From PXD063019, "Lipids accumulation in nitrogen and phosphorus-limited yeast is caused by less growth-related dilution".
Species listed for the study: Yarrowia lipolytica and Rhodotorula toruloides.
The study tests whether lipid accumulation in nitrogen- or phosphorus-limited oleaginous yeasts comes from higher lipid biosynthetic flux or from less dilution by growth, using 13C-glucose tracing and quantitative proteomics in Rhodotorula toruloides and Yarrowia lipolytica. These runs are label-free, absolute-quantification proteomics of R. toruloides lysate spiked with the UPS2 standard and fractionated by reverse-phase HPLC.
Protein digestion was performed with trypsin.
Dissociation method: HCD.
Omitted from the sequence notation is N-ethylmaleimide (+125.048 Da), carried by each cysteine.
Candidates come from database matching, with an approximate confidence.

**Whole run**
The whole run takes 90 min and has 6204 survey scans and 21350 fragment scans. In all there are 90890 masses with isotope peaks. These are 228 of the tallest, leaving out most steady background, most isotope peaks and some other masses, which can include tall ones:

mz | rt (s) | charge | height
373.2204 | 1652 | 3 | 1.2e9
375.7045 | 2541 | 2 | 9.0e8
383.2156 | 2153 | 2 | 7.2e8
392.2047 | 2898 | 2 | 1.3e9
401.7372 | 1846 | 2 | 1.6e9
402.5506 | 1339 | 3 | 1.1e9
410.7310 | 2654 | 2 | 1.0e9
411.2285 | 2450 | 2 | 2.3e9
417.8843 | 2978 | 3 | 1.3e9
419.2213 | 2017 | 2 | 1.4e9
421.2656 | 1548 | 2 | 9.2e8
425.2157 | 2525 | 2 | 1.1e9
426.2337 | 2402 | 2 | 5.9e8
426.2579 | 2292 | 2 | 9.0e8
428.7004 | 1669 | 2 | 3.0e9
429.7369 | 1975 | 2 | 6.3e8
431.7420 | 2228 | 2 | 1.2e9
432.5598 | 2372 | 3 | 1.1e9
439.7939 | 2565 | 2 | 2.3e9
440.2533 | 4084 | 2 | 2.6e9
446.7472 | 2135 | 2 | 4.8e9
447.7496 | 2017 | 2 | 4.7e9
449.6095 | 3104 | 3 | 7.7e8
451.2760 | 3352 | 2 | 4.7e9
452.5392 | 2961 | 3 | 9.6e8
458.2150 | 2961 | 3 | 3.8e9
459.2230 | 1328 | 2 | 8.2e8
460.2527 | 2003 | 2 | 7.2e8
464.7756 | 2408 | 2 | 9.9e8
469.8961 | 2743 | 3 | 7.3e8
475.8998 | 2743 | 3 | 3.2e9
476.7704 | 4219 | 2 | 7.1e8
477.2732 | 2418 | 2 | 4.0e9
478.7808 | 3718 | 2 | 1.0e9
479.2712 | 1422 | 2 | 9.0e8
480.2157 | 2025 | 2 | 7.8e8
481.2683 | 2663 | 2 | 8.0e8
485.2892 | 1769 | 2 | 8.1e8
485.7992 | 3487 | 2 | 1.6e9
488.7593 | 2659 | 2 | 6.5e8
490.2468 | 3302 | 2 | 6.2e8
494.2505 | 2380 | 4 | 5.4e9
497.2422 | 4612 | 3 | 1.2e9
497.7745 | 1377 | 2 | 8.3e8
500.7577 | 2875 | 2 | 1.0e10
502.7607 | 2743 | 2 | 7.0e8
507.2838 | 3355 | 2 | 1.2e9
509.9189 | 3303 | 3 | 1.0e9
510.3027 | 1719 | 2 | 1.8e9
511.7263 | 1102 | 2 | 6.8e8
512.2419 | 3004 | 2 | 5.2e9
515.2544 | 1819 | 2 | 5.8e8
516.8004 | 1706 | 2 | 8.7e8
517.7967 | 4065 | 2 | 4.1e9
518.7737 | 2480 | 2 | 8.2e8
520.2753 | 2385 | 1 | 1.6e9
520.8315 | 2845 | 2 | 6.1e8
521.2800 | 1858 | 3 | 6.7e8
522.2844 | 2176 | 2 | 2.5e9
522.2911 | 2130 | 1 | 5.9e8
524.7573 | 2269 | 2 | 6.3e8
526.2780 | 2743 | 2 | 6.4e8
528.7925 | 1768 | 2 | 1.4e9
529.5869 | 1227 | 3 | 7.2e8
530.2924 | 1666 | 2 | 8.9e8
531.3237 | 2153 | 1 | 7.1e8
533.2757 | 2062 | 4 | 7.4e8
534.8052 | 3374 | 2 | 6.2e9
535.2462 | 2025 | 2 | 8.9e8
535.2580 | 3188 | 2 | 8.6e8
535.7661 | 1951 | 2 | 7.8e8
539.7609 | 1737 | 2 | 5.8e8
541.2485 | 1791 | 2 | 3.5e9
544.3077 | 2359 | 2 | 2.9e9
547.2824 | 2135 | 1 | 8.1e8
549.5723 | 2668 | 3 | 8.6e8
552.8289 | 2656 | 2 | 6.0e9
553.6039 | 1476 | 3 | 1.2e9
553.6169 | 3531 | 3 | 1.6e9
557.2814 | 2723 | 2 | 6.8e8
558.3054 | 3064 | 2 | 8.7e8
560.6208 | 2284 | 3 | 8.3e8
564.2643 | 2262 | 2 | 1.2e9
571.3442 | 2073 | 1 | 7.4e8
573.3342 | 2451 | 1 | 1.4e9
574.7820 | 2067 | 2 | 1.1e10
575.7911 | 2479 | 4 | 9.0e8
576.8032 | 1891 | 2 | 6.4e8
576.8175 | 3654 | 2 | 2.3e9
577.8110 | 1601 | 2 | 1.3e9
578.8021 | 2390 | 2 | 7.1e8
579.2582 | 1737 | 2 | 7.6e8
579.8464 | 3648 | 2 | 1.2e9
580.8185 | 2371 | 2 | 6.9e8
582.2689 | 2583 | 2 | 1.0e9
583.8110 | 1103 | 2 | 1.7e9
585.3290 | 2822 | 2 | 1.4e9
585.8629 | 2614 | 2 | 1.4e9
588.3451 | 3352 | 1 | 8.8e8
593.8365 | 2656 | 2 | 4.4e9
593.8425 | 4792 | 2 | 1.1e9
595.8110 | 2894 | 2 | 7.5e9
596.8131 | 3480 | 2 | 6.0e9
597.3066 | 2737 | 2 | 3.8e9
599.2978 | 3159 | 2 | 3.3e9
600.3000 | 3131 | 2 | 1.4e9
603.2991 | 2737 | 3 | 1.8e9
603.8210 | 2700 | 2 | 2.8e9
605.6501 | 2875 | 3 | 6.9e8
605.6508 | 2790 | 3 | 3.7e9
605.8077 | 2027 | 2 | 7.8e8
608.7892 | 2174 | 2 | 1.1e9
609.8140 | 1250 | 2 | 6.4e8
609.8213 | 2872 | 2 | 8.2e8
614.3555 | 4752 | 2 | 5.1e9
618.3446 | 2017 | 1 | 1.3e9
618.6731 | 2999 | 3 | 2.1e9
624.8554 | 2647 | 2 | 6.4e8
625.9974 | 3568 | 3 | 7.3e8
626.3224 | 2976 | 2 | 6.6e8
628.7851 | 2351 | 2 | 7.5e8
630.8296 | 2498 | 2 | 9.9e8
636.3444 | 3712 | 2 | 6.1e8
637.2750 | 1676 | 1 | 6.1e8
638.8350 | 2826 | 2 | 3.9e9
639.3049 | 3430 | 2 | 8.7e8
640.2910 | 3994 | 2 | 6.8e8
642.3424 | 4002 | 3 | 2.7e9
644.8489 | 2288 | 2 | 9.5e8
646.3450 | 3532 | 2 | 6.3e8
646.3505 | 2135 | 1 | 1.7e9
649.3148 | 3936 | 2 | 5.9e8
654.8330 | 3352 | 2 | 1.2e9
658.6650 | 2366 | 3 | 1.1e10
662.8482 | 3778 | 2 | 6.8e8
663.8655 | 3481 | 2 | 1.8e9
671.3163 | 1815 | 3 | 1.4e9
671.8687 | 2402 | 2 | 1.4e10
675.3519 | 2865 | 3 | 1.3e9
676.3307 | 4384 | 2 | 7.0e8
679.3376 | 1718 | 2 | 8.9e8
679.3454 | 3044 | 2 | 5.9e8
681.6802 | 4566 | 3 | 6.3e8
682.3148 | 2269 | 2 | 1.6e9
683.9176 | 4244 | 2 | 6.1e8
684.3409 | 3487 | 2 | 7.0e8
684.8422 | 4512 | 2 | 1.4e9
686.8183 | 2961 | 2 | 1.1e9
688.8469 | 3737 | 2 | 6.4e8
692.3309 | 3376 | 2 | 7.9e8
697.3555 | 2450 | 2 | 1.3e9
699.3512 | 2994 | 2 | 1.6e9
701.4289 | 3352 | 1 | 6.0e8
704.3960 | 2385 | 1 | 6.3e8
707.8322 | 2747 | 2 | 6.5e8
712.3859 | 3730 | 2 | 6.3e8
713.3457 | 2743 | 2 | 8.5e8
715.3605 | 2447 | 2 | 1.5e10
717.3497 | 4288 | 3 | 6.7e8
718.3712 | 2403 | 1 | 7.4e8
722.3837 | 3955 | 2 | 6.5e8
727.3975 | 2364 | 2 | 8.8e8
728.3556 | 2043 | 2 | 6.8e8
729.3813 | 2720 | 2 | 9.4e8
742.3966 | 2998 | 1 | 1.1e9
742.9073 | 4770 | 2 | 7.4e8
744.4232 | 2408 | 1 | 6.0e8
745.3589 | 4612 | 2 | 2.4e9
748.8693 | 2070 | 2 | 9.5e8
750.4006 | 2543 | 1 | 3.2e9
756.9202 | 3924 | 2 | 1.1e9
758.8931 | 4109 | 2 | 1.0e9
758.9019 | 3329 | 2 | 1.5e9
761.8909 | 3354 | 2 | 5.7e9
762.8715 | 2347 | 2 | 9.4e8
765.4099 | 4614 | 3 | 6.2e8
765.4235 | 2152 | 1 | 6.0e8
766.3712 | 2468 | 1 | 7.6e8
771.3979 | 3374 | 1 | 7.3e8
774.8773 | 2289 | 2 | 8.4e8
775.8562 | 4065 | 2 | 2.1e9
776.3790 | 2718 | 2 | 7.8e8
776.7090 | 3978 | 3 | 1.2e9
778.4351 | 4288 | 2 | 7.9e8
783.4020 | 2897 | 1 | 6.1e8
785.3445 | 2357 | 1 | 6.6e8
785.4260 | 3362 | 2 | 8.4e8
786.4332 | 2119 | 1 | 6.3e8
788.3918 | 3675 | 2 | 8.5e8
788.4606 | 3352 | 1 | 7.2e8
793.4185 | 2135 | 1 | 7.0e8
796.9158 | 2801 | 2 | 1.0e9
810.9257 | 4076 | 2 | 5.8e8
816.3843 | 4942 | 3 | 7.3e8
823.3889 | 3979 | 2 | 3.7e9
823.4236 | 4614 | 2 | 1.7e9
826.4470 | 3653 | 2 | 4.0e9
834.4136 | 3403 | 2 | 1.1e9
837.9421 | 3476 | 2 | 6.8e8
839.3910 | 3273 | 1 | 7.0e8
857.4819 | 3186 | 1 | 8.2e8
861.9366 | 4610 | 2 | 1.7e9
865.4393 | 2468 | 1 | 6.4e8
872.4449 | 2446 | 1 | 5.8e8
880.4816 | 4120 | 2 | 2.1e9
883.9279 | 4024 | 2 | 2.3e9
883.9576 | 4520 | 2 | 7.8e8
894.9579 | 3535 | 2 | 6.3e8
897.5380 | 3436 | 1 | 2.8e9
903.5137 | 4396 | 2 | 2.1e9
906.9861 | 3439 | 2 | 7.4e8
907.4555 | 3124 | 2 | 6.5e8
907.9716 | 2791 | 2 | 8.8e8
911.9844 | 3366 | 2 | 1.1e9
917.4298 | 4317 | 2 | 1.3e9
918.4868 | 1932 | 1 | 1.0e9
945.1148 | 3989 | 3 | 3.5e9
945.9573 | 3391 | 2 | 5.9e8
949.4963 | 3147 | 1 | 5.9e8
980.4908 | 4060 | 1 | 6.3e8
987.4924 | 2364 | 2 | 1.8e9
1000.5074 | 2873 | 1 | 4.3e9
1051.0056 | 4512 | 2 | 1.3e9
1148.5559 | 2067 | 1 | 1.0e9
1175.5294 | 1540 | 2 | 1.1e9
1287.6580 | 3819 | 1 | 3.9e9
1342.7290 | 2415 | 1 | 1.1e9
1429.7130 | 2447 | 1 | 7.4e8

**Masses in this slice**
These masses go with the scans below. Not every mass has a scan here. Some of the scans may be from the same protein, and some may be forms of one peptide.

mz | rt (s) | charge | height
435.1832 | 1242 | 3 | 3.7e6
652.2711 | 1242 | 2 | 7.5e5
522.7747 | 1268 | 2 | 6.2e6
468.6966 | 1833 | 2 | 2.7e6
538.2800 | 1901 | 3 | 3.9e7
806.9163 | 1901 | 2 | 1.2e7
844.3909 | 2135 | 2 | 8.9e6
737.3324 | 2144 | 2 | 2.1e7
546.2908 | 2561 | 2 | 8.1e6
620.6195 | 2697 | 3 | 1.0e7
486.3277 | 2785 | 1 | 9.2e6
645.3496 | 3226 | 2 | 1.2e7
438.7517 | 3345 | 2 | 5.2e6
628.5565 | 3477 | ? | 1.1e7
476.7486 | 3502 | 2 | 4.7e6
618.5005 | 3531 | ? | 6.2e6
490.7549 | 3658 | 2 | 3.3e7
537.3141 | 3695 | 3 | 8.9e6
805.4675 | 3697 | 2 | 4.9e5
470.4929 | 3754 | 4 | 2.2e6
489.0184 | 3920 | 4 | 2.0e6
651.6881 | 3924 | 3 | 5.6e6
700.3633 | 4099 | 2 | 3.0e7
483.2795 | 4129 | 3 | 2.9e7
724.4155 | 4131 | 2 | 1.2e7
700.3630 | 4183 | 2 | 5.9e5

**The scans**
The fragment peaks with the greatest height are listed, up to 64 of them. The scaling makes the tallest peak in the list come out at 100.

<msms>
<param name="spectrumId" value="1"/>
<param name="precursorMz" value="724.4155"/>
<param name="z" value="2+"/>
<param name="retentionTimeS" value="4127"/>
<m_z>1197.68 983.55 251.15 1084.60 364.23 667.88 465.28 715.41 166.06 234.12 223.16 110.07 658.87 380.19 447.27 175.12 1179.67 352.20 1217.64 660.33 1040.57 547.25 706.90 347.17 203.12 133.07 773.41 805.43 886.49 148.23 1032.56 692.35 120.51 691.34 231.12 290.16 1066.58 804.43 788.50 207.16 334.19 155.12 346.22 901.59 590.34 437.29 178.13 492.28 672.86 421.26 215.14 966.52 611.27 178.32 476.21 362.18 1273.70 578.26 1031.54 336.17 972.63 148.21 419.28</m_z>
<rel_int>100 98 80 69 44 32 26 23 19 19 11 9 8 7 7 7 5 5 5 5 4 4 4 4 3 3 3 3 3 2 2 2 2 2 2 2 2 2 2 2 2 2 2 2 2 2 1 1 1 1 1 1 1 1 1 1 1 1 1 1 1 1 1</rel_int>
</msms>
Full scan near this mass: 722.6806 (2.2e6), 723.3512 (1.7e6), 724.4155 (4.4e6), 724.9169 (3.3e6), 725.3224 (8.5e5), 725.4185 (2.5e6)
Best match: IHLTPLLLAEGDR
Estimated confidence: 0.99
Lower-ranked matches: none
Protein: NADH dehydrogenase [ubiquinone] 1 alpha subcomplex subunit 13 (FGENESH: predicted gene_8.268, A0A0K3CIT1)
Assigned peaks: {"y11": 1197.68, "y9": 983.55, "b2": 251.15, "y10": 1084.60, "b3": 364.23, "y12++": 667.88, "b4": 465.28, "parent-H2O++": 715.41, "a2": 223.16, "H immonium": 110.07, "y12-H2O++": 658.87, "b4-H2O": 447.27, "y1": 175.12, "y11-H2O": 1179.67, "int HLT": 352.20, "y6": 660.33, "y5": 547.25, "y3": 347.17, "y7": 773.41, "y10-H2O": 1066.58, "b7": 788.50, "int HLT-H2O": 334.19, "b3-H2O": 346.22, "b8": 901.59, "y11-H2O++": 590.34, "y9++": 492.28, "int LT": 215.14, "y9-NH3": 966.52, "y4": 476.21, "b12": 1273.70, "b9": 972.63}

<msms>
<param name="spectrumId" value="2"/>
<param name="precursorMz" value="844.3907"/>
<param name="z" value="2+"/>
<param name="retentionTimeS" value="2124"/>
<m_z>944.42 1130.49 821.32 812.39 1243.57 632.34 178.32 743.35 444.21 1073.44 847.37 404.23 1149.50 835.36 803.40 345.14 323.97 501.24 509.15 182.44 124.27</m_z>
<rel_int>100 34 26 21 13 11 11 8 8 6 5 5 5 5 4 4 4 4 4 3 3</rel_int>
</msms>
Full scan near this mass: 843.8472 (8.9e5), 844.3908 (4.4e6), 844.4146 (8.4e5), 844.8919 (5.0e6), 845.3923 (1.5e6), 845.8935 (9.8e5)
Best match: unidentified

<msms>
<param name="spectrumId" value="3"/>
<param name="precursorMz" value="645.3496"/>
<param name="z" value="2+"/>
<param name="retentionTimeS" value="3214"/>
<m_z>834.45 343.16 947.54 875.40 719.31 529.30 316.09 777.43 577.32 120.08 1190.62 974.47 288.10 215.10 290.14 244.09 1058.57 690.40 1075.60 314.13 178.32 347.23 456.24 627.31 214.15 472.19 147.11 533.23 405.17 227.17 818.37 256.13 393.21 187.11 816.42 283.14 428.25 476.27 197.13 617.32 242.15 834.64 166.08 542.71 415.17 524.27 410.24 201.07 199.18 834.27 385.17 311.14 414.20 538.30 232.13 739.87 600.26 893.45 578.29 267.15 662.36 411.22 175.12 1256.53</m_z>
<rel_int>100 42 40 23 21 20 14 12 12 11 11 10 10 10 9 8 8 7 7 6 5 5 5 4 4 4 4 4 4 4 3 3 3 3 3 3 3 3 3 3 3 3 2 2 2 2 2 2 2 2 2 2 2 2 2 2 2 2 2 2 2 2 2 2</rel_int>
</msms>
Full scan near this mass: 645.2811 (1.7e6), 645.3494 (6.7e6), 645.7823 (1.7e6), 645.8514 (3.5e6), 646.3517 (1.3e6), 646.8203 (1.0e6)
Best match: not identified

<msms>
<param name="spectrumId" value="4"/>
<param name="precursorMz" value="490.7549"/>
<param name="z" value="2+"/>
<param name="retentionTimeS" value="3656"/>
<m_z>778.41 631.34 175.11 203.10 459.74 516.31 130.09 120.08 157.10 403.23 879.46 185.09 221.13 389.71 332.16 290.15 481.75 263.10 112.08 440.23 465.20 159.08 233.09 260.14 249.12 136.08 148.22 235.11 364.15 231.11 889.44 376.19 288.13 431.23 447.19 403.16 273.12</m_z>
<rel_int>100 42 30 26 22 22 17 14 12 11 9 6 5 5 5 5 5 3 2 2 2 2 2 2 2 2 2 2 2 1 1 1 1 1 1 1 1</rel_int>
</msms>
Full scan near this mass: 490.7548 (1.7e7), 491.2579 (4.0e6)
Best match: TTFDLLDR
Estimated confidence: 0.99
Lower-ranked matches: none
Protein: BY PROTMAP: gi|472586959|gb|EMS24458.1| vacuolar protein sorting protein DigA [Rhodosporidium toruloides NP11] gi|647394857|emb|CDR36091.1| RHTO0S01e14070g1_1 [Rhodosporidium toruloides] (FGENESH: predicted gene_9.141, A0A0K3CGV2)
Assigned peaks: {"y6": 778.41, "y5": 631.34, "a2": 175.11, "b2": 203.10, "y4": 516.31, "F immonium": 120.08, "y3": 403.23, "y7": 879.46, "b2-H2O": 185.09, "int TF-CO": 221.13, "y6++": 389.71, "b3-H2O": 332.16, "y2": 290.15, "parent-H2O++": 481.75, "int FD": 263.10, "y7++": 440.23, "b4": 465.20, "int TF": 249.12, "int FD-CO": 235.11, "int TFD": 364.15, "int TF-H2O": 231.11, "int FDL": 376.19, "y7-H2O++": 431.23, "b4-H2O": 447.19, "y2-NH3": 273.12}

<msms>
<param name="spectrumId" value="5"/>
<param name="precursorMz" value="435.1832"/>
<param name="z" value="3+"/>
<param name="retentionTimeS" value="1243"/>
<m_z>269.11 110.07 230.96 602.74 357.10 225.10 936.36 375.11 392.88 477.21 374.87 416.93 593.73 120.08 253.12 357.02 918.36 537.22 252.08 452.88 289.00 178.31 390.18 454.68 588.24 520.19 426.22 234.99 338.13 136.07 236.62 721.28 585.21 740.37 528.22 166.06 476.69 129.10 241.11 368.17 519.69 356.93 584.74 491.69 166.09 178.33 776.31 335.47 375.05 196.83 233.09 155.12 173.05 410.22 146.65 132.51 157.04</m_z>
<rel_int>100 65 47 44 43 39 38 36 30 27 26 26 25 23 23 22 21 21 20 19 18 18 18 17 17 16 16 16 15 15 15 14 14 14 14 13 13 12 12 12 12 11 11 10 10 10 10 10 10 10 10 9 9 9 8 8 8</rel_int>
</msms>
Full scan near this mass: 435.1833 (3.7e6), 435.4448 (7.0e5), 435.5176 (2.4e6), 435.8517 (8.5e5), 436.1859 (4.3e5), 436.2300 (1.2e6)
Best match: VMHSQDESHSF
Estimated confidence: 0.99
Lower-ranked matches: none
Protein: RRM domain-containing protein (FGENESH: predicted gene_2.77, A0A0K3C8T3)
Assigned peaks: {"H immonium": 110.07, "y10++": 602.74, "y8": 936.36, "y4": 477.21, "y10-H2O++": 593.73, "F immonium": 120.08, "y2": 253.12, "y8-H2O": 918.36, "y9++": 537.22, "y3": 390.18, "y5-H2O": 588.24, "y6": 721.28, "y9-H2O++": 528.22, "b3": 368.17, "y1": 166.09}

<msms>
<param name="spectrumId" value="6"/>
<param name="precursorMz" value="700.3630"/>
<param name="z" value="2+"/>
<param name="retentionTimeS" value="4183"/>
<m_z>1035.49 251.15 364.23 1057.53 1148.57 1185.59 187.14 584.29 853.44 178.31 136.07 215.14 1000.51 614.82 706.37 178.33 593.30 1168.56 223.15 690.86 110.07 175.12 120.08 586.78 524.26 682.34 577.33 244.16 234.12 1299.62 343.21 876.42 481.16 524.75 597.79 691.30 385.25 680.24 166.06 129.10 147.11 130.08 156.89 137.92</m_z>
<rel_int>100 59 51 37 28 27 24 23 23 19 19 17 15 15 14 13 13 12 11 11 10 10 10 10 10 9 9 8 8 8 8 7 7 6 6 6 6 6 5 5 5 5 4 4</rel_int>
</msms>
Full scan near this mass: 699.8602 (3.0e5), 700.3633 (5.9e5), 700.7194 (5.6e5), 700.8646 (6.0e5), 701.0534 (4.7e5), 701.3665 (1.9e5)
Best match: TLQGFFETTVTR
Estimated confidence: 0.99
Lower-ranked matches: none
Protein: 5'-deoxynucleotidase (FGENESH: predicted gene_9.340, A0A0K3CJM1)
Assigned peaks: {"y9": 1057.53, "y10": 1185.59, "a2": 187.14, "y10-H2O++": 584.29, "y7": 853.44, "b2": 215.14, "y8": 1000.51, "y6": 706.37, "y10++": 593.30, "y10-NH3": 1168.56, "y1": 175.12, "F immonium": 120.08, "y5": 577.33}

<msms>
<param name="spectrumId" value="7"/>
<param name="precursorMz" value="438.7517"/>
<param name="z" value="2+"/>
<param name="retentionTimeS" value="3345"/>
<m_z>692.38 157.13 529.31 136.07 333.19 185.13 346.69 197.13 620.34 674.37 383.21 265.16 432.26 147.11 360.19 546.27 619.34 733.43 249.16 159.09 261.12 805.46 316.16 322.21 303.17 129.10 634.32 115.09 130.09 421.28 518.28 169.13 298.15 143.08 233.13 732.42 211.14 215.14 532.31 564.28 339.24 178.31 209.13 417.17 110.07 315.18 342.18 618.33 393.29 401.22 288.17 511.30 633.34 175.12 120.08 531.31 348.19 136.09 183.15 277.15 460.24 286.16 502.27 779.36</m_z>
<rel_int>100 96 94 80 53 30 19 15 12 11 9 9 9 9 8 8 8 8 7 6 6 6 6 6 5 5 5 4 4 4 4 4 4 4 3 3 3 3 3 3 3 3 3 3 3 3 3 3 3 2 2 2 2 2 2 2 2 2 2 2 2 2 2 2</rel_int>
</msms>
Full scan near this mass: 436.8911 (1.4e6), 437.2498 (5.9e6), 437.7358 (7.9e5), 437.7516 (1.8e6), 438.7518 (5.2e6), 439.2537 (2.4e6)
Best match: ALYPVWK
Estimated confidence: 0.99
Lower-ranked matches: none
Protein: 5-demethoxyubiquinone hydroxylase, mitochondrial (FGENESH: predicted gene_8.303, A0A0K3CIW6)
Assigned peaks: {"y5": 692.38, "a2": 157.13, "y4": 529.31, "Y immonium": 136.07, "y2": 333.19, "b2": 185.13, "y5++": 346.69, "int PV": 197.13, "int PVW": 383.21, "y4++": 265.16, "y3": 432.26, "y1": 147.11, "int YPV": 360.19, "int YPVW": 546.27, "int LY-CO": 249.16, "W immonium": 159.09, "int YP": 261.12, "y6": 805.46, "y2-NH3": 316.16, "y1-H2O": 129.10, "y1-NH3": 130.09, "int PV-CO": 169.13, "int YP-CO": 233.13, "y2-H2O": 315.18, "y4-H2O": 511.30, "b3": 348.19, "int LY": 277.15, "int VW": 286.16}

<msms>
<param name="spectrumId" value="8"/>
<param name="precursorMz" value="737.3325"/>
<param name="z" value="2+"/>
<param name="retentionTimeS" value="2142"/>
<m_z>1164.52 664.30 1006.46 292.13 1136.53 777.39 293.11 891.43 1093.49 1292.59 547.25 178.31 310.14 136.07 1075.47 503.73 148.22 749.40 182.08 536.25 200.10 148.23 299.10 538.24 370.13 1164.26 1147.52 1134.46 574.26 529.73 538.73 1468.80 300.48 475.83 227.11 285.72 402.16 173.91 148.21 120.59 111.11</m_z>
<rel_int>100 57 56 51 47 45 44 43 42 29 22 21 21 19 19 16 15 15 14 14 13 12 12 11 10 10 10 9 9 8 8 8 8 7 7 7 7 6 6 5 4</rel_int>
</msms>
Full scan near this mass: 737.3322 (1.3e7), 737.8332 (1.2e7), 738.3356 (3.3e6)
Best match: SREYQLNDSAQY
Estimated confidence: 0.99
Lower-ranked matches: none
Protein: RHTO0S06e10704g1_1 (RHTO0S_06e10704g, A0A061B3D4)
Assigned peaks: {"b10": 1164.52, "b5": 664.30, "b8": 1006.46, "y2-H2O": 292.13, "a10": 1136.53, "b6": 777.39, "y2-NH3": 293.11, "b7": 891.43, "b9": 1093.49, "b11": 1292.59, "b9++": 547.25, "y2": 310.14, "Y immonium": 136.07, "b9-H2O": 1075.47, "b8++": 503.73, "a6": 749.40, "y1": 182.08, "b4": 536.25, "int AQ": 200.10, "b9-H2O++": 538.24, "b10-NH3++": 574.26, "b9-NH3++": 538.73, "b2-NH3": 227.11, "int DSAQ": 402.16}

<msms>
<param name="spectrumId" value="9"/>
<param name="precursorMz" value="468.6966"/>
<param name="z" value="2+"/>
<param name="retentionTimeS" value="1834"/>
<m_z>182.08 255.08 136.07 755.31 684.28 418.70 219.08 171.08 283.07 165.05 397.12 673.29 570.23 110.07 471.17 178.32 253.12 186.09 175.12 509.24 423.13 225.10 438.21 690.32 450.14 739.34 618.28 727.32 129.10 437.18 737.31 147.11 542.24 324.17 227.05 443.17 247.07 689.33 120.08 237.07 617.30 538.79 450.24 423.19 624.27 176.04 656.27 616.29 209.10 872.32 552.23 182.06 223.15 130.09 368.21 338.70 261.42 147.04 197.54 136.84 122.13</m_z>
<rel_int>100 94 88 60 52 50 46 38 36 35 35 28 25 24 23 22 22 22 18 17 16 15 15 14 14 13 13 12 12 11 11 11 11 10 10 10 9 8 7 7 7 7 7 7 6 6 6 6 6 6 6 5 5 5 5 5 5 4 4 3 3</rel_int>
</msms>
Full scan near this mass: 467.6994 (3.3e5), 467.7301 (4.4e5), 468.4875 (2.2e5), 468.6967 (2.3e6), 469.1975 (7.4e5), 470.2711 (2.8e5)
Best match: no confident match

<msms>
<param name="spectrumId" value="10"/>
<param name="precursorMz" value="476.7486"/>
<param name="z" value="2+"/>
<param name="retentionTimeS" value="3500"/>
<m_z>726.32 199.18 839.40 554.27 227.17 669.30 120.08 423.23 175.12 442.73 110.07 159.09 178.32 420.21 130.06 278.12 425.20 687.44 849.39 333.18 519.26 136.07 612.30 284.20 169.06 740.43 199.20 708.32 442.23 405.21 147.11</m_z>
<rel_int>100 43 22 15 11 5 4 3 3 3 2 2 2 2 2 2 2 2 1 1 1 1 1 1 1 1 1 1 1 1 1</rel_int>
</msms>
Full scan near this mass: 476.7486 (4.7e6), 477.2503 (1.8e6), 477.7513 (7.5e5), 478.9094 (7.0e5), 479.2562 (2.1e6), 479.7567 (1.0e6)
Best match: LLGDMTFR
Estimated confidence: 0.99
Lower-ranked matches: none
Protein: Proteophosphoglycan ppg4 (FGENESH: predicted gene_18.64, A0A0K3CS38)
Assigned peaks: {"y6": 726.32, "a2": 199.18, "y7": 839.40, "y4": 554.27, "b2": 227.17, "y5": 669.30, "F immonium": 120.08, "y3": 423.23, "y1": 175.12, "y7++": 420.21, "b3": 284.20, "y6-H2O": 708.32}

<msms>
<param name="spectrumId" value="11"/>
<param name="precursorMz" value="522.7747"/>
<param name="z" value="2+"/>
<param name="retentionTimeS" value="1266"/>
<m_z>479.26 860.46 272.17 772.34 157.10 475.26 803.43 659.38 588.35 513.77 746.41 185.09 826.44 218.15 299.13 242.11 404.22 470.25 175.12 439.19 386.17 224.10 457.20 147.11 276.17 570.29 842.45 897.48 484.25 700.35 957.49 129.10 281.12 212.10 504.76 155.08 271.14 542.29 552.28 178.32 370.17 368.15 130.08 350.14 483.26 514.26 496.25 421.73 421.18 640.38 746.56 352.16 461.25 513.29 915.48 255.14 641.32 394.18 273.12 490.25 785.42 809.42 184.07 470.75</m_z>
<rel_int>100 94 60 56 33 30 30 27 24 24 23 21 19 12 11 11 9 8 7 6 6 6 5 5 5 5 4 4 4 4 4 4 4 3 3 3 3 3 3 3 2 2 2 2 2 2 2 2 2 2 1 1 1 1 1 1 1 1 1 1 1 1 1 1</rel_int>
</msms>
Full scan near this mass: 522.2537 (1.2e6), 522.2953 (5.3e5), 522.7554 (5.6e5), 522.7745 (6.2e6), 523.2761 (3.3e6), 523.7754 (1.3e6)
Best match: SPGGSALAQTR
Estimated confidence: 0.99
Lower-ranked matches: none
Protein: 5'-deoxynucleotidase (FGENESH: predicted gene_9.340, A0A0K3CJM1)
Assigned peaks: {"y10++": 479.26, "y9": 860.46, "a2": 157.10, "y4": 475.26, "y8": 803.43, "y6": 659.38, "y5": 588.35, "parent-H2O++": 513.77, "y7": 746.41, "b2": 185.09, "b4": 299.13, "b3": 242.11, "y3": 404.22, "y10-H2O++": 470.25, "y1": 175.12, "b6-H2O": 439.19, "b5": 386.17, "b3-H2O": 224.10, "b6": 457.20, "y2": 276.17, "b7": 570.29, "y9-H2O": 842.45, "b4-H2O": 281.12, "int PGG": 212.10, "int PG": 155.08, "a4": 271.14, "a7": 542.29, "b7-H2O": 552.28, "int PGGSA": 370.17, "b5-H2O": 368.15, "int PGGSAL": 483.26, "parent-NH3++": 514.26, "y9-H2O++": 421.73, "b8": 641.32, "int GGSA": 273.12, "y8-H2O": 785.42, "y10-NH3++": 470.75}

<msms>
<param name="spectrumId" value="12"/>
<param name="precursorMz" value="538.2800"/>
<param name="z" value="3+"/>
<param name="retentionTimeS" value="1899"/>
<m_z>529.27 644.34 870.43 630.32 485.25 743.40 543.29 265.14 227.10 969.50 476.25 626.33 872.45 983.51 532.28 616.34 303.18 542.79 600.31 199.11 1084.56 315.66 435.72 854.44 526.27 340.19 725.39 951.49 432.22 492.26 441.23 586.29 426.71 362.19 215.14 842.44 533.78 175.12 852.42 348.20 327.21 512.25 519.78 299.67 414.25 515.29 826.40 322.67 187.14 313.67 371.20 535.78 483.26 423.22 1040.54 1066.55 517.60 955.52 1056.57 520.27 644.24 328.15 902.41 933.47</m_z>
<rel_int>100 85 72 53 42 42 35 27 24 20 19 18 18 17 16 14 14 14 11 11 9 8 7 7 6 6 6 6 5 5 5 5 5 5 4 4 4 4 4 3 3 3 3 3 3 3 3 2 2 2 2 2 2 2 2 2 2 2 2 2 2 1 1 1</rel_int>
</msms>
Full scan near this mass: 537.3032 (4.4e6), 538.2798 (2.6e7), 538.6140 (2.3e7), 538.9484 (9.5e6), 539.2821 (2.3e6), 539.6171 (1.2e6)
Best match: RAVSETPELTPEQR
Estimated confidence: 0.99
Lower-ranked matches: none
Protein: 5-demethoxyubiquinone hydroxylase, mitochondrial (FGENESH: predicted gene_8.303, A0A0K3CIW6)
Assigned peaks: {"y4": 529.27, "b6": 644.34, "b8": 870.43, "y5": 630.32, "y8++": 485.25, "y6": 743.40, "b5": 543.29, "y4++": 265.14, "int PE": 227.10, "y8": 969.50, "y8-H2O++": 476.25, "b6-H2O": 626.33, "y7": 872.45, "b9": 983.51, "parent-H2O+++": 532.28, "a6": 616.34, "y2": 303.18, "b10++": 542.79, "int TP": 199.11, "b10": 1084.56, "y5++": 315.66, "b8++": 435.72, "y7-H2O": 854.44, "int PEL": 340.19, "y6-H2O": 725.39, "y8-H2O": 951.49, "y3": 432.22, "b9++": 492.26, "int TPEL": 441.23, "b8-H2O++": 426.71, "b7-H2O++": 362.19, "int LT": 215.14, "a8": 842.44, "b10-H2O++": 533.78, "y1": 175.12, "b8-H2O": 852.42, "b3": 327.21, "y4-NH3": 512.25, "b4": 414.25, "a5": 515.29, "b6++": 322.67, "int LT-CO": 187.14, "b6-H2O++": 313.67, "b7++": 371.20, "y9++": 535.78, "b9-H2O++": 483.26, "b10-H2O": 1066.55, "a9": 955.52, "a10": 1056.57, "int ETP": 328.15}

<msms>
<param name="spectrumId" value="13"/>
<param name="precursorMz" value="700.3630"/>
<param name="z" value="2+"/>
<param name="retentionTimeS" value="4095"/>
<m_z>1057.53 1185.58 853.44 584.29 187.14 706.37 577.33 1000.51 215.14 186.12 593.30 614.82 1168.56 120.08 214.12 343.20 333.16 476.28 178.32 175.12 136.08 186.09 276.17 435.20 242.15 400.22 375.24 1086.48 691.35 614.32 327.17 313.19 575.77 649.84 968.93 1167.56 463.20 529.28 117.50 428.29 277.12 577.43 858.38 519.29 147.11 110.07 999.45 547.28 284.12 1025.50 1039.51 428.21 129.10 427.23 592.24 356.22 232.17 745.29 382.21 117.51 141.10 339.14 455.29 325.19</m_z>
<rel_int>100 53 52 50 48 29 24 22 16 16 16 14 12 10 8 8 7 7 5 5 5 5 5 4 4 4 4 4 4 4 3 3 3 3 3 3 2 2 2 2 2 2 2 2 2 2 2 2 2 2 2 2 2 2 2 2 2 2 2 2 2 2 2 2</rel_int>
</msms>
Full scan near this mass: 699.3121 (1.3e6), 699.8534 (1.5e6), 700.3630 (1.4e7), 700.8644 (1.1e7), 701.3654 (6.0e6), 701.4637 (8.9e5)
The same precursor as scan 6. The peaks in common include scan 6's y1, y5, y6, y7, y8, y9, y10 and y10++.
Best match: TLQGFFETTVTR
Estimated confidence: 0.99
Lower-ranked matches: none
Protein: 5'-deoxynucleotidase (FGENESH: predicted gene_9.340, A0A0K3CJM1)
Assigned peaks: {"y9": 1057.53, "y10": 1185.58, "y7": 853.44, "y10-H2O++": 584.29, "a2": 187.14, "y6": 706.37, "y5": 577.33, "y8": 1000.51, "b2": 215.14, "y10++": 593.30, "y10-NH3": 1168.56, "F immonium": 120.08, "b3": 343.20, "int QGF": 333.16, "y4": 476.28, "y1": 175.12, "int QG": 186.09, "y2": 276.17, "int LQ": 242.15, "b4": 400.22, "y3": 375.24, "parent-H2O++": 691.35, "y11++": 649.84, "y9++": 529.28, "int FE": 277.12, "a5": 519.29, "b5": 547.28, "b9": 1025.50, "y9-H2O": 1039.51, "y7++": 427.23, "b4-H2O": 382.21, "b3-H2O": 325.19}

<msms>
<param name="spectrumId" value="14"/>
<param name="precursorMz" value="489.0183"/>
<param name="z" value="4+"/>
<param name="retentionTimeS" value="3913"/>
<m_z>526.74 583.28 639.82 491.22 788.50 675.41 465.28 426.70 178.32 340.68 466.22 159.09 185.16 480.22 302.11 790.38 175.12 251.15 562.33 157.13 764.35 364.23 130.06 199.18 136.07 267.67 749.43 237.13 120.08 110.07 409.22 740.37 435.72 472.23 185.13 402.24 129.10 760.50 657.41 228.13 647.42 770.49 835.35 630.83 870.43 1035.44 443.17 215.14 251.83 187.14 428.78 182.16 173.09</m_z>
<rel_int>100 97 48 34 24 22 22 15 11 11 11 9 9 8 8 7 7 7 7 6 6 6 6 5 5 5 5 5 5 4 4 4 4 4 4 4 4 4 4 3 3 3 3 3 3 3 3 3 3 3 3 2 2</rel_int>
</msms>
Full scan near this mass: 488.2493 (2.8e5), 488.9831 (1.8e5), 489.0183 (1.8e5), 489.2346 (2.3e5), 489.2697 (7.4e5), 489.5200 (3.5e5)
Compared with scan 1, this peptide measures about 505.23 Da heavier. Recurring here: that scan's b2, b3, b4, b7 and y1.
Best match: IHLTPLLLAEGDRDAYR
Estimated confidence: 0.99
Lower-ranked matches: none
Protein: NADH dehydrogenase [ubiquinone] 1 alpha subcomplex subunit 13 (FGENESH: predicted gene_8.268, A0A0K3CIT1)
Assigned peaks: {"y9++": 526.74, "y10++": 583.28, "y11++": 639.82, "y8++": 491.22, "b7": 788.50, "b6": 675.41, "b4": 465.28, "y7++": 426.70, "y5++": 340.68, "y1": 175.12, "b2": 251.15, "b5": 562.33, "int LA-CO": 157.13, "b3": 364.23, "Y immonium": 136.07, "H immonium": 110.07, "y3": 409.22, "int LA": 185.13, "b6-H2O": 657.41, "a6": 647.42, "b7-H2O": 770.49, "y9-NH3": 1035.44, "int LT": 215.14, "int LT-CO": 187.14}

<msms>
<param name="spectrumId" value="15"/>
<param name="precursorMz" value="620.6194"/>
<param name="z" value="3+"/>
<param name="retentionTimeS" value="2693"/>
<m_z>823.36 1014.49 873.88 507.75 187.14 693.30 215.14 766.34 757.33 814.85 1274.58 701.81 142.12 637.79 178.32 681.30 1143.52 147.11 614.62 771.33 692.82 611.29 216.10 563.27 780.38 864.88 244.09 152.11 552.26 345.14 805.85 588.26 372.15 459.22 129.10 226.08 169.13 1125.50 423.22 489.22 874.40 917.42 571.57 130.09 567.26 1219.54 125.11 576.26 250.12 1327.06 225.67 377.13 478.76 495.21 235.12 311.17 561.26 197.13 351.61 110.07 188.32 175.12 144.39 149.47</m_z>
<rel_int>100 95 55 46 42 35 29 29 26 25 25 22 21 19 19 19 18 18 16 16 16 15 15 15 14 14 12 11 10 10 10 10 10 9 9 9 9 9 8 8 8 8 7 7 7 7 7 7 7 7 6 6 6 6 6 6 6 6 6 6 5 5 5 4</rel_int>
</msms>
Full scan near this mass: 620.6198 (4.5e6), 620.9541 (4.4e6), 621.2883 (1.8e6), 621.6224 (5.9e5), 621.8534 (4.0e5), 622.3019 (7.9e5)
Best match: LTNEQMEPHVEEFEK
Estimated confidence: 0.99
Lower-ranked matches: none
Protein: BY PROTMAP: gi|647395612|emb|CDR37169.1| RHTO0S02e11540g1_1 [Rhodosporidium toruloides] (FGENESH: predicted gene_1.86, A0A0K3C6Y9)
Assigned peaks: {"y13++": 823.36, "y8": 1014.49, "y14++": 873.88, "y8++": 507.75, "a2": 187.14, "y11-NH3++": 693.30, "b2": 215.14, "y12++": 766.34, "y12-H2O++": 757.33, "y13-NH3++": 814.85, "y10": 1274.58, "y11++": 701.81, "y10++": 637.79, "y5": 681.30, "y9": 1143.52, "y1": 147.11, "parent-H2O+++": 614.62, "y11-H2O++": 692.82, "int TN": 216.10, "y9-H2O++": 563.27, "y6": 780.38, "y14-H2O++": 864.88, "int NE": 244.09, "y4": 552.26, "int TNE": 345.14, "int NEQ": 372.15, "y7++": 459.22, "y1-H2O": 129.10, "int NE-H2O": 226.08, "y3": 423.22, "y7": 917.42, "y1-NH3": 130.09, "int PH": 235.12, "b3-H2O": 311.17, "b2-H2O": 197.13, "H immonium": 110.07}

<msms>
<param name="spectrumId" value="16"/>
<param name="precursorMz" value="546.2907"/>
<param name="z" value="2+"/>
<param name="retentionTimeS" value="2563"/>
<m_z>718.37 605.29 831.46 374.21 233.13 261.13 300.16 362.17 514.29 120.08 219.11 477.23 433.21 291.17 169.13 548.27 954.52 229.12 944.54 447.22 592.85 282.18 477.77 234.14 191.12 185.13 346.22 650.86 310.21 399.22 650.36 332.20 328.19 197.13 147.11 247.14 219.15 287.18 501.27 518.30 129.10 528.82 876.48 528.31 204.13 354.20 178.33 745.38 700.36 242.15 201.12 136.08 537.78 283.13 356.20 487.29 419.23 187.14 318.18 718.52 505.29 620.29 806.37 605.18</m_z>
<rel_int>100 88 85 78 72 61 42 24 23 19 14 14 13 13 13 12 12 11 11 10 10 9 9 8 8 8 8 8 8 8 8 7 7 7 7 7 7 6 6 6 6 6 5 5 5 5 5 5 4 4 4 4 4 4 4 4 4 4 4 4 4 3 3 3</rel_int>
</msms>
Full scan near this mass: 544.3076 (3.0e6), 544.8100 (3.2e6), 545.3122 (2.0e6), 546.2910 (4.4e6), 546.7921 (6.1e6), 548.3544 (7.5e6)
Best match: M[Oxidation]LLLGAGESGK
Estimated confidence: 0.99
Lower-ranked matches: none
Protein: RHTO0S06e10704g1_1 (RHTO0S_06e10704g, A0A061B3D4)
Assigned peaks: {"y8": 718.37, "y7": 605.29, "y9": 831.46, "b3": 374.21, "a2": 233.13, "b2": 261.13, "parent-CH4SO++": 514.29, "y5": 477.23, "y3": 291.17, "y6": 548.27, "y10": 944.54, "a3": 346.22, "b3-CH4SO": 310.21, "b2-CH4SO": 197.13, "y1": 147.11, "y1-H2O": 129.10, "y2": 204.13, "y8-H2O": 700.36, "int LGA": 242.15, "parent-NH3++": 537.78, "b3-H2O": 356.20, "b4": 487.29}

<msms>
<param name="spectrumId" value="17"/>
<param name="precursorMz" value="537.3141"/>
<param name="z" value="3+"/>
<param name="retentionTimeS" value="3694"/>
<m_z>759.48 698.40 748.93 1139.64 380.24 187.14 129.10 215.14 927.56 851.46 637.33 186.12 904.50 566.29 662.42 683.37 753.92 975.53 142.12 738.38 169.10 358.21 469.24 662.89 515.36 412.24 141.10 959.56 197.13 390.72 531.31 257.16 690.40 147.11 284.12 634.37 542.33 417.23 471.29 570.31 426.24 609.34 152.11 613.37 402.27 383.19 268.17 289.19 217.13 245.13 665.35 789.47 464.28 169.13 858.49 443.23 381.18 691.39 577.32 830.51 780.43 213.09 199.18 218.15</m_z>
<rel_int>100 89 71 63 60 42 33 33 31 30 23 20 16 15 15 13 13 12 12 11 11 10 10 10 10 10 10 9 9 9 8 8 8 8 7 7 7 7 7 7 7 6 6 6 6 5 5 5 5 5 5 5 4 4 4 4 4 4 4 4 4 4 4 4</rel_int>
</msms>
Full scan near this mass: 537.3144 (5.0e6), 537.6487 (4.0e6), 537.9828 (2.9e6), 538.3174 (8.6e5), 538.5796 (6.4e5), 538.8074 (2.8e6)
Best match: LTAGKPDPAPFLLAAK
Estimated confidence: 0.99
Lower-ranked matches: none
Protein: BY PROTMAP: gi|647395612|emb|CDR37169.1| RHTO0S02e11540g1_1 [Rhodosporidium toruloides] (FGENESH: predicted gene_1.86, A0A0K3C6Y9)
Assigned peaks: {"y7": 759.48, "y14++": 698.40, "y15++": 748.93, "y11": 1139.64, "y7++": 380.24, "a2": 187.14, "y1-H2O": 129.10, "b2": 215.14, "y9": 927.56, "b9": 851.46, "int GK": 186.12, "y6": 662.42, "b7": 683.37, "int PA": 169.10, "int PFL": 358.21, "y13++": 662.89, "y5": 515.36, "int PA-CO": 141.10, "b2-H2O": 197.13, "b8++": 390.72, "parent-H2O+++": 531.31, "int AGK": 257.16, "y1": 147.11, "int DPA": 284.12, "y12++": 634.37, "int PFLLA": 542.33, "b9-H2O++": 417.23, "b5": 471.29, "b9++": 426.24, "int PFLLAA": 613.37, "y4": 402.27, "b3-H2O": 268.17, "y3": 289.19, "int PF-CO": 217.13, "int PF": 245.13, "b7-H2O": 665.35, "y9++": 464.28, "int PDPA": 381.18, "y8": 830.51, "b8": 780.43, "int PD": 213.09, "y2": 218.15}

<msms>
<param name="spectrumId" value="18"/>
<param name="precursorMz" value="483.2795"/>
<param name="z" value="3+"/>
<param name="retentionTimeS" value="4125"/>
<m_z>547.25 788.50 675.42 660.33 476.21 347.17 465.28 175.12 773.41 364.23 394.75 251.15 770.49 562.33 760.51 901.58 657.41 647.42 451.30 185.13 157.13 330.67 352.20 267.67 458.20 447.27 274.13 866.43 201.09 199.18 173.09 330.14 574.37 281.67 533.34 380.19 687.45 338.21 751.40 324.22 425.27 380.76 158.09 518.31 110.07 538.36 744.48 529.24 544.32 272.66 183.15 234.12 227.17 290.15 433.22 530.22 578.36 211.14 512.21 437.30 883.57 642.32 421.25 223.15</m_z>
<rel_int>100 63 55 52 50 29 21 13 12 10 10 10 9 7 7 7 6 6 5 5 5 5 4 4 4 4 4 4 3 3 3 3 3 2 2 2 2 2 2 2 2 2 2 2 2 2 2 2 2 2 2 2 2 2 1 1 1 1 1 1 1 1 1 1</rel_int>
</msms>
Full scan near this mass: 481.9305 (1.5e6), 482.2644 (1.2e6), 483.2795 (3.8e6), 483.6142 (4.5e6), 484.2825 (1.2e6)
Same neutral mass as scan 1, in a different charge state and at about the same time. Shared peaks include that scan's b7, b8, y1, y3, y4, y5, y6 and y7.
Best match: IHLTPLLLAEGDR
Estimated confidence: 0.99
Lower-ranked matches: none
Protein: NADH dehydrogenase [ubiquinone] 1 alpha subcomplex subunit 13 (FGENESH: predicted gene_8.268, A0A0K3CIT1)
Assigned peaks: {"y5": 547.25, "b7": 788.50, "b6": 675.42, "y6": 660.33, "y4": 476.21, "y3": 347.17, "b4": 465.28, "y1": 175.12, "y7": 773.41, "b3": 364.23, "b7++": 394.75, "b2": 251.15, "b7-H2O": 770.49, "b5": 562.33, "a7": 760.51, "b8": 901.58, "b6-H2O": 657.41, "a6": 647.42, "b8++": 451.30, "int LA": 185.13, "int LA-CO": 157.13, "y6++": 330.67, "int HLT": 352.20, "y4-H2O": 458.20, "b4-H2O": 447.27, "y5++": 274.13, "int AE": 201.09, "int LL-CO": 199.18, "int AE-CO": 173.09, "y3-NH3": 330.14, "b5++": 281.67, "b6++": 338.21, "int LTPL": 425.27, "y1-NH3": 158.09, "H immonium": 110.07, "y5-H2O": 529.24, "b5-H2O": 544.32, "b5-H2O++": 272.66, "int PL-CO": 183.15, "int LL": 227.17, "y2": 290.15, "y5-NH3": 530.22, "int PL": 211.14, "b8-H2O": 883.57, "y6-H2O": 642.32, "a2": 223.15}

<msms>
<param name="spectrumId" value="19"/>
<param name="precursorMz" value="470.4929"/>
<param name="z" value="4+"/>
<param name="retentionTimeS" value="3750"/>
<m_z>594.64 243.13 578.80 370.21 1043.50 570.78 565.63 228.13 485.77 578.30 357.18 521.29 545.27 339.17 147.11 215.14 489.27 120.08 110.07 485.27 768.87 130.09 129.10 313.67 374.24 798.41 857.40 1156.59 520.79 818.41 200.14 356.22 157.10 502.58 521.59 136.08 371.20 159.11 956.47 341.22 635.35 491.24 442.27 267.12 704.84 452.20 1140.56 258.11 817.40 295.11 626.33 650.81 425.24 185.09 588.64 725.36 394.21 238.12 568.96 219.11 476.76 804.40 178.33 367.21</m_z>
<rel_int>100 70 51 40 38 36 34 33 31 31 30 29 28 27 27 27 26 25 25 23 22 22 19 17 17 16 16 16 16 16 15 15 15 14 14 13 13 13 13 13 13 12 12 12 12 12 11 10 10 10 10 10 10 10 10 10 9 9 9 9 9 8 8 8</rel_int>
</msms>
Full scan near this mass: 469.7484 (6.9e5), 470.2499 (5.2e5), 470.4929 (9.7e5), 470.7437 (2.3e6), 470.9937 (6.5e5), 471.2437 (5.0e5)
Best match: PSVFRPCIDLHN[Deamidated]GAVK
Estimated confidence: 0.99
Lower-ranked matches: none
Protein: 1-(5-phosphoribosyl)-5-[(5-phosphoribosylamino)methylideneamino] imidazole-4-carboxamide isomerase (FGENESH: predicted gene_17.61, A0A0K3CRL4)
Assigned peaks: {"y15+++": 594.64, "y7++": 370.21, "b9++": 570.78, "y14+++": 565.63, "int GAV": 228.13, "b14+++": 545.27, "y1": 147.11, "y5": 489.27, "F immonium": 120.08, "H immonium": 110.07, "y1-NH3": 130.09, "y1-H2O": 129.10, "y6++": 313.67, "y4": 374.24, "y13++": 798.41, "a2": 157.10, "b12+++": 502.58, "b13+++": 521.59, "y3++": 159.11, "b9": 1140.56, "b14++": 817.40, "y6": 626.33, "b2": 185.09}

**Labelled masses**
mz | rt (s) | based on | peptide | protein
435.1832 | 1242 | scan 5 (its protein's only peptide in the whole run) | VMHSQDESHSF | RRM domain-containing protein (A0A0K3C8T3) (rests on one peptide)
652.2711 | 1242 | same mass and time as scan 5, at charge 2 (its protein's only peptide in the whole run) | VMHSQDESHSF | RRM domain-containing protein (A0A0K3C8T3) (rests on one peptide)
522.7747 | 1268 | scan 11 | SPGGSALAQTR | 5'-deoxynucleotidase (A0A0K3CJM1)
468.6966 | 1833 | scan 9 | unknown | -
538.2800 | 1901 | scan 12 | RAVSETPELTPEQR | 5-demethoxyubiquinone hydroxylase, mitochondrial (A0A0K3CIW6)
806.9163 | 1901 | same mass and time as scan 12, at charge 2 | RAVSETPELTPEQR | 5-demethoxyubiquinone hydroxylase, mitochondrial (A0A0K3CIW6)
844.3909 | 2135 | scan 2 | unknown | -
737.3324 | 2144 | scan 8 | SREYQLNDSAQY | RHTO0S06e10704g1_1 (A0A061B3D4)
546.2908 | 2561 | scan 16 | M[Oxidation]LLLGAGESGK | RHTO0S06e10704g1_1 (A0A061B3D4)
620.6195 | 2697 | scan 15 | LTNEQMEPHVEEFEK | BY PROTMAP: gi|647395612|emb|CDR37169.1| RHTO0S02e11540g1_1 [Rhodosporidium toruloides] (A0A0K3C6Y9)
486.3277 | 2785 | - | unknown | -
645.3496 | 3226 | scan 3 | unknown | -
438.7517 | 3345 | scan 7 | ALYPVWK | 5-demethoxyubiquinone hydroxylase, mitochondrial (A0A0K3CIW6)
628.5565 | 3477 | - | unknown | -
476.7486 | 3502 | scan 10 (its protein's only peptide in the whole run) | LLGDMTFR | Proteophosphoglycan ppg4 (A0A0K3CS38) (rests on one peptide)
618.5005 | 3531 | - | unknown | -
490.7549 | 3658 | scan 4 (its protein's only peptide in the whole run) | TTFDLLDR | BY PROTMAP: gi|472586959|gb|EMS24458.1| vacuolar protein sorting protein DigA [Rhodosporidium toruloides NP11] gi|647394857|emb|CDR36091.1| RHTO0S01e14070g1_1 [Rhodosporidium toruloides] (A0A0K3CGV2) (rests on one peptide)
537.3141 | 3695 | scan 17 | LTAGKPDPAPFLLAAK | BY PROTMAP: gi|647395612|emb|CDR37169.1| RHTO0S02e11540g1_1 [Rhodosporidium toruloides] (A0A0K3C6Y9)
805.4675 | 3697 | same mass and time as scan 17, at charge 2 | LTAGKPDPAPFLLAAK | BY PROTMAP: gi|647395612|emb|CDR37169.1| RHTO0S02e11540g1_1 [Rhodosporidium toruloides] (A0A0K3C6Y9)
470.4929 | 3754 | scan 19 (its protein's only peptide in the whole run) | PSVFRPCIDLHN[Deamidated]GAVK | 1-(5-phosphoribosyl)-5-[(5-phosphoribosylamino)methylideneamino] imidazole-4-carboxamide isomerase (A0A0K3CRL4) (rests on one peptide)
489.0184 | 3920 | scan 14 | IHLTPLLLAEGDRDAYR | NADH dehydrogenase [ubiquinone] 1 alpha subcomplex subunit 13 (A0A0K3CIT1)
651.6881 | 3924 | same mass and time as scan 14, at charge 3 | IHLTPLLLAEGDRDAYR | NADH dehydrogenase [ubiquinone] 1 alpha subcomplex subunit 13 (A0A0K3CIT1)
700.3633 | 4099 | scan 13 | TLQGFFETTVTR | 5'-deoxynucleotidase (A0A0K3CJM1)
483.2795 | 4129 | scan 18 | IHLTPLLLAEGDR | NADH dehydrogenase [ubiquinone] 1 alpha subcomplex subunit 13 (A0A0K3CIT1)
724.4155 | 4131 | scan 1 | IHLTPLLLAEGDR | NADH dehydrogenase [ubiquinone] 1 alpha subcomplex subunit 13 (A0A0K3CIT1)
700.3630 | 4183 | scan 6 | TLQGFFETTVTR | 5'-deoxynucleotidase (A0A0K3CJM1)

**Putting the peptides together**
- Scans 1, 14 and 18: 2 peptides of NADH dehydrogenase [ubiquinone] 1 alpha subcomplex subunit 13 (FGENESH: predicted gene_8.268, A0A0K3CIT1). These scans cover residues 68-84 of its 123 residues.
- Scans 6, 11 and 13: 2 peptides of 5'-deoxynucleotidase (FGENESH: predicted gene_9.340, A0A0K3CJM1). These scans cover residues 201-212 and 662-672 of its 1681 residues.
- Scans 7 and 12: 2 peptides of 5-demethoxyubiquinone hydroxylase, mitochondrial (FGENESH: predicted gene_8.303, A0A0K3CIW6). These scans cover residues 71-84 and 151-157 of its 260 residues.
- Scans 8 and 16: 2 peptides of RHTO0S06e10704g1_1 (RHTO0S_06e10704g, A0A061B3D4). These scans cover residues 37-47 and 144-155 of its 354 residues.
- Scans 15 and 17: 2 peptides of BY PROTMAP: gi|647395612|emb|CDR37169.1| RHTO0S02e11540g1_1 [Rhodosporidium toruloides] (FGENESH: predicted gene_1.86, A0A0K3C6Y9). These scans cover residues 80-94 and 285-300 of its 442 residues.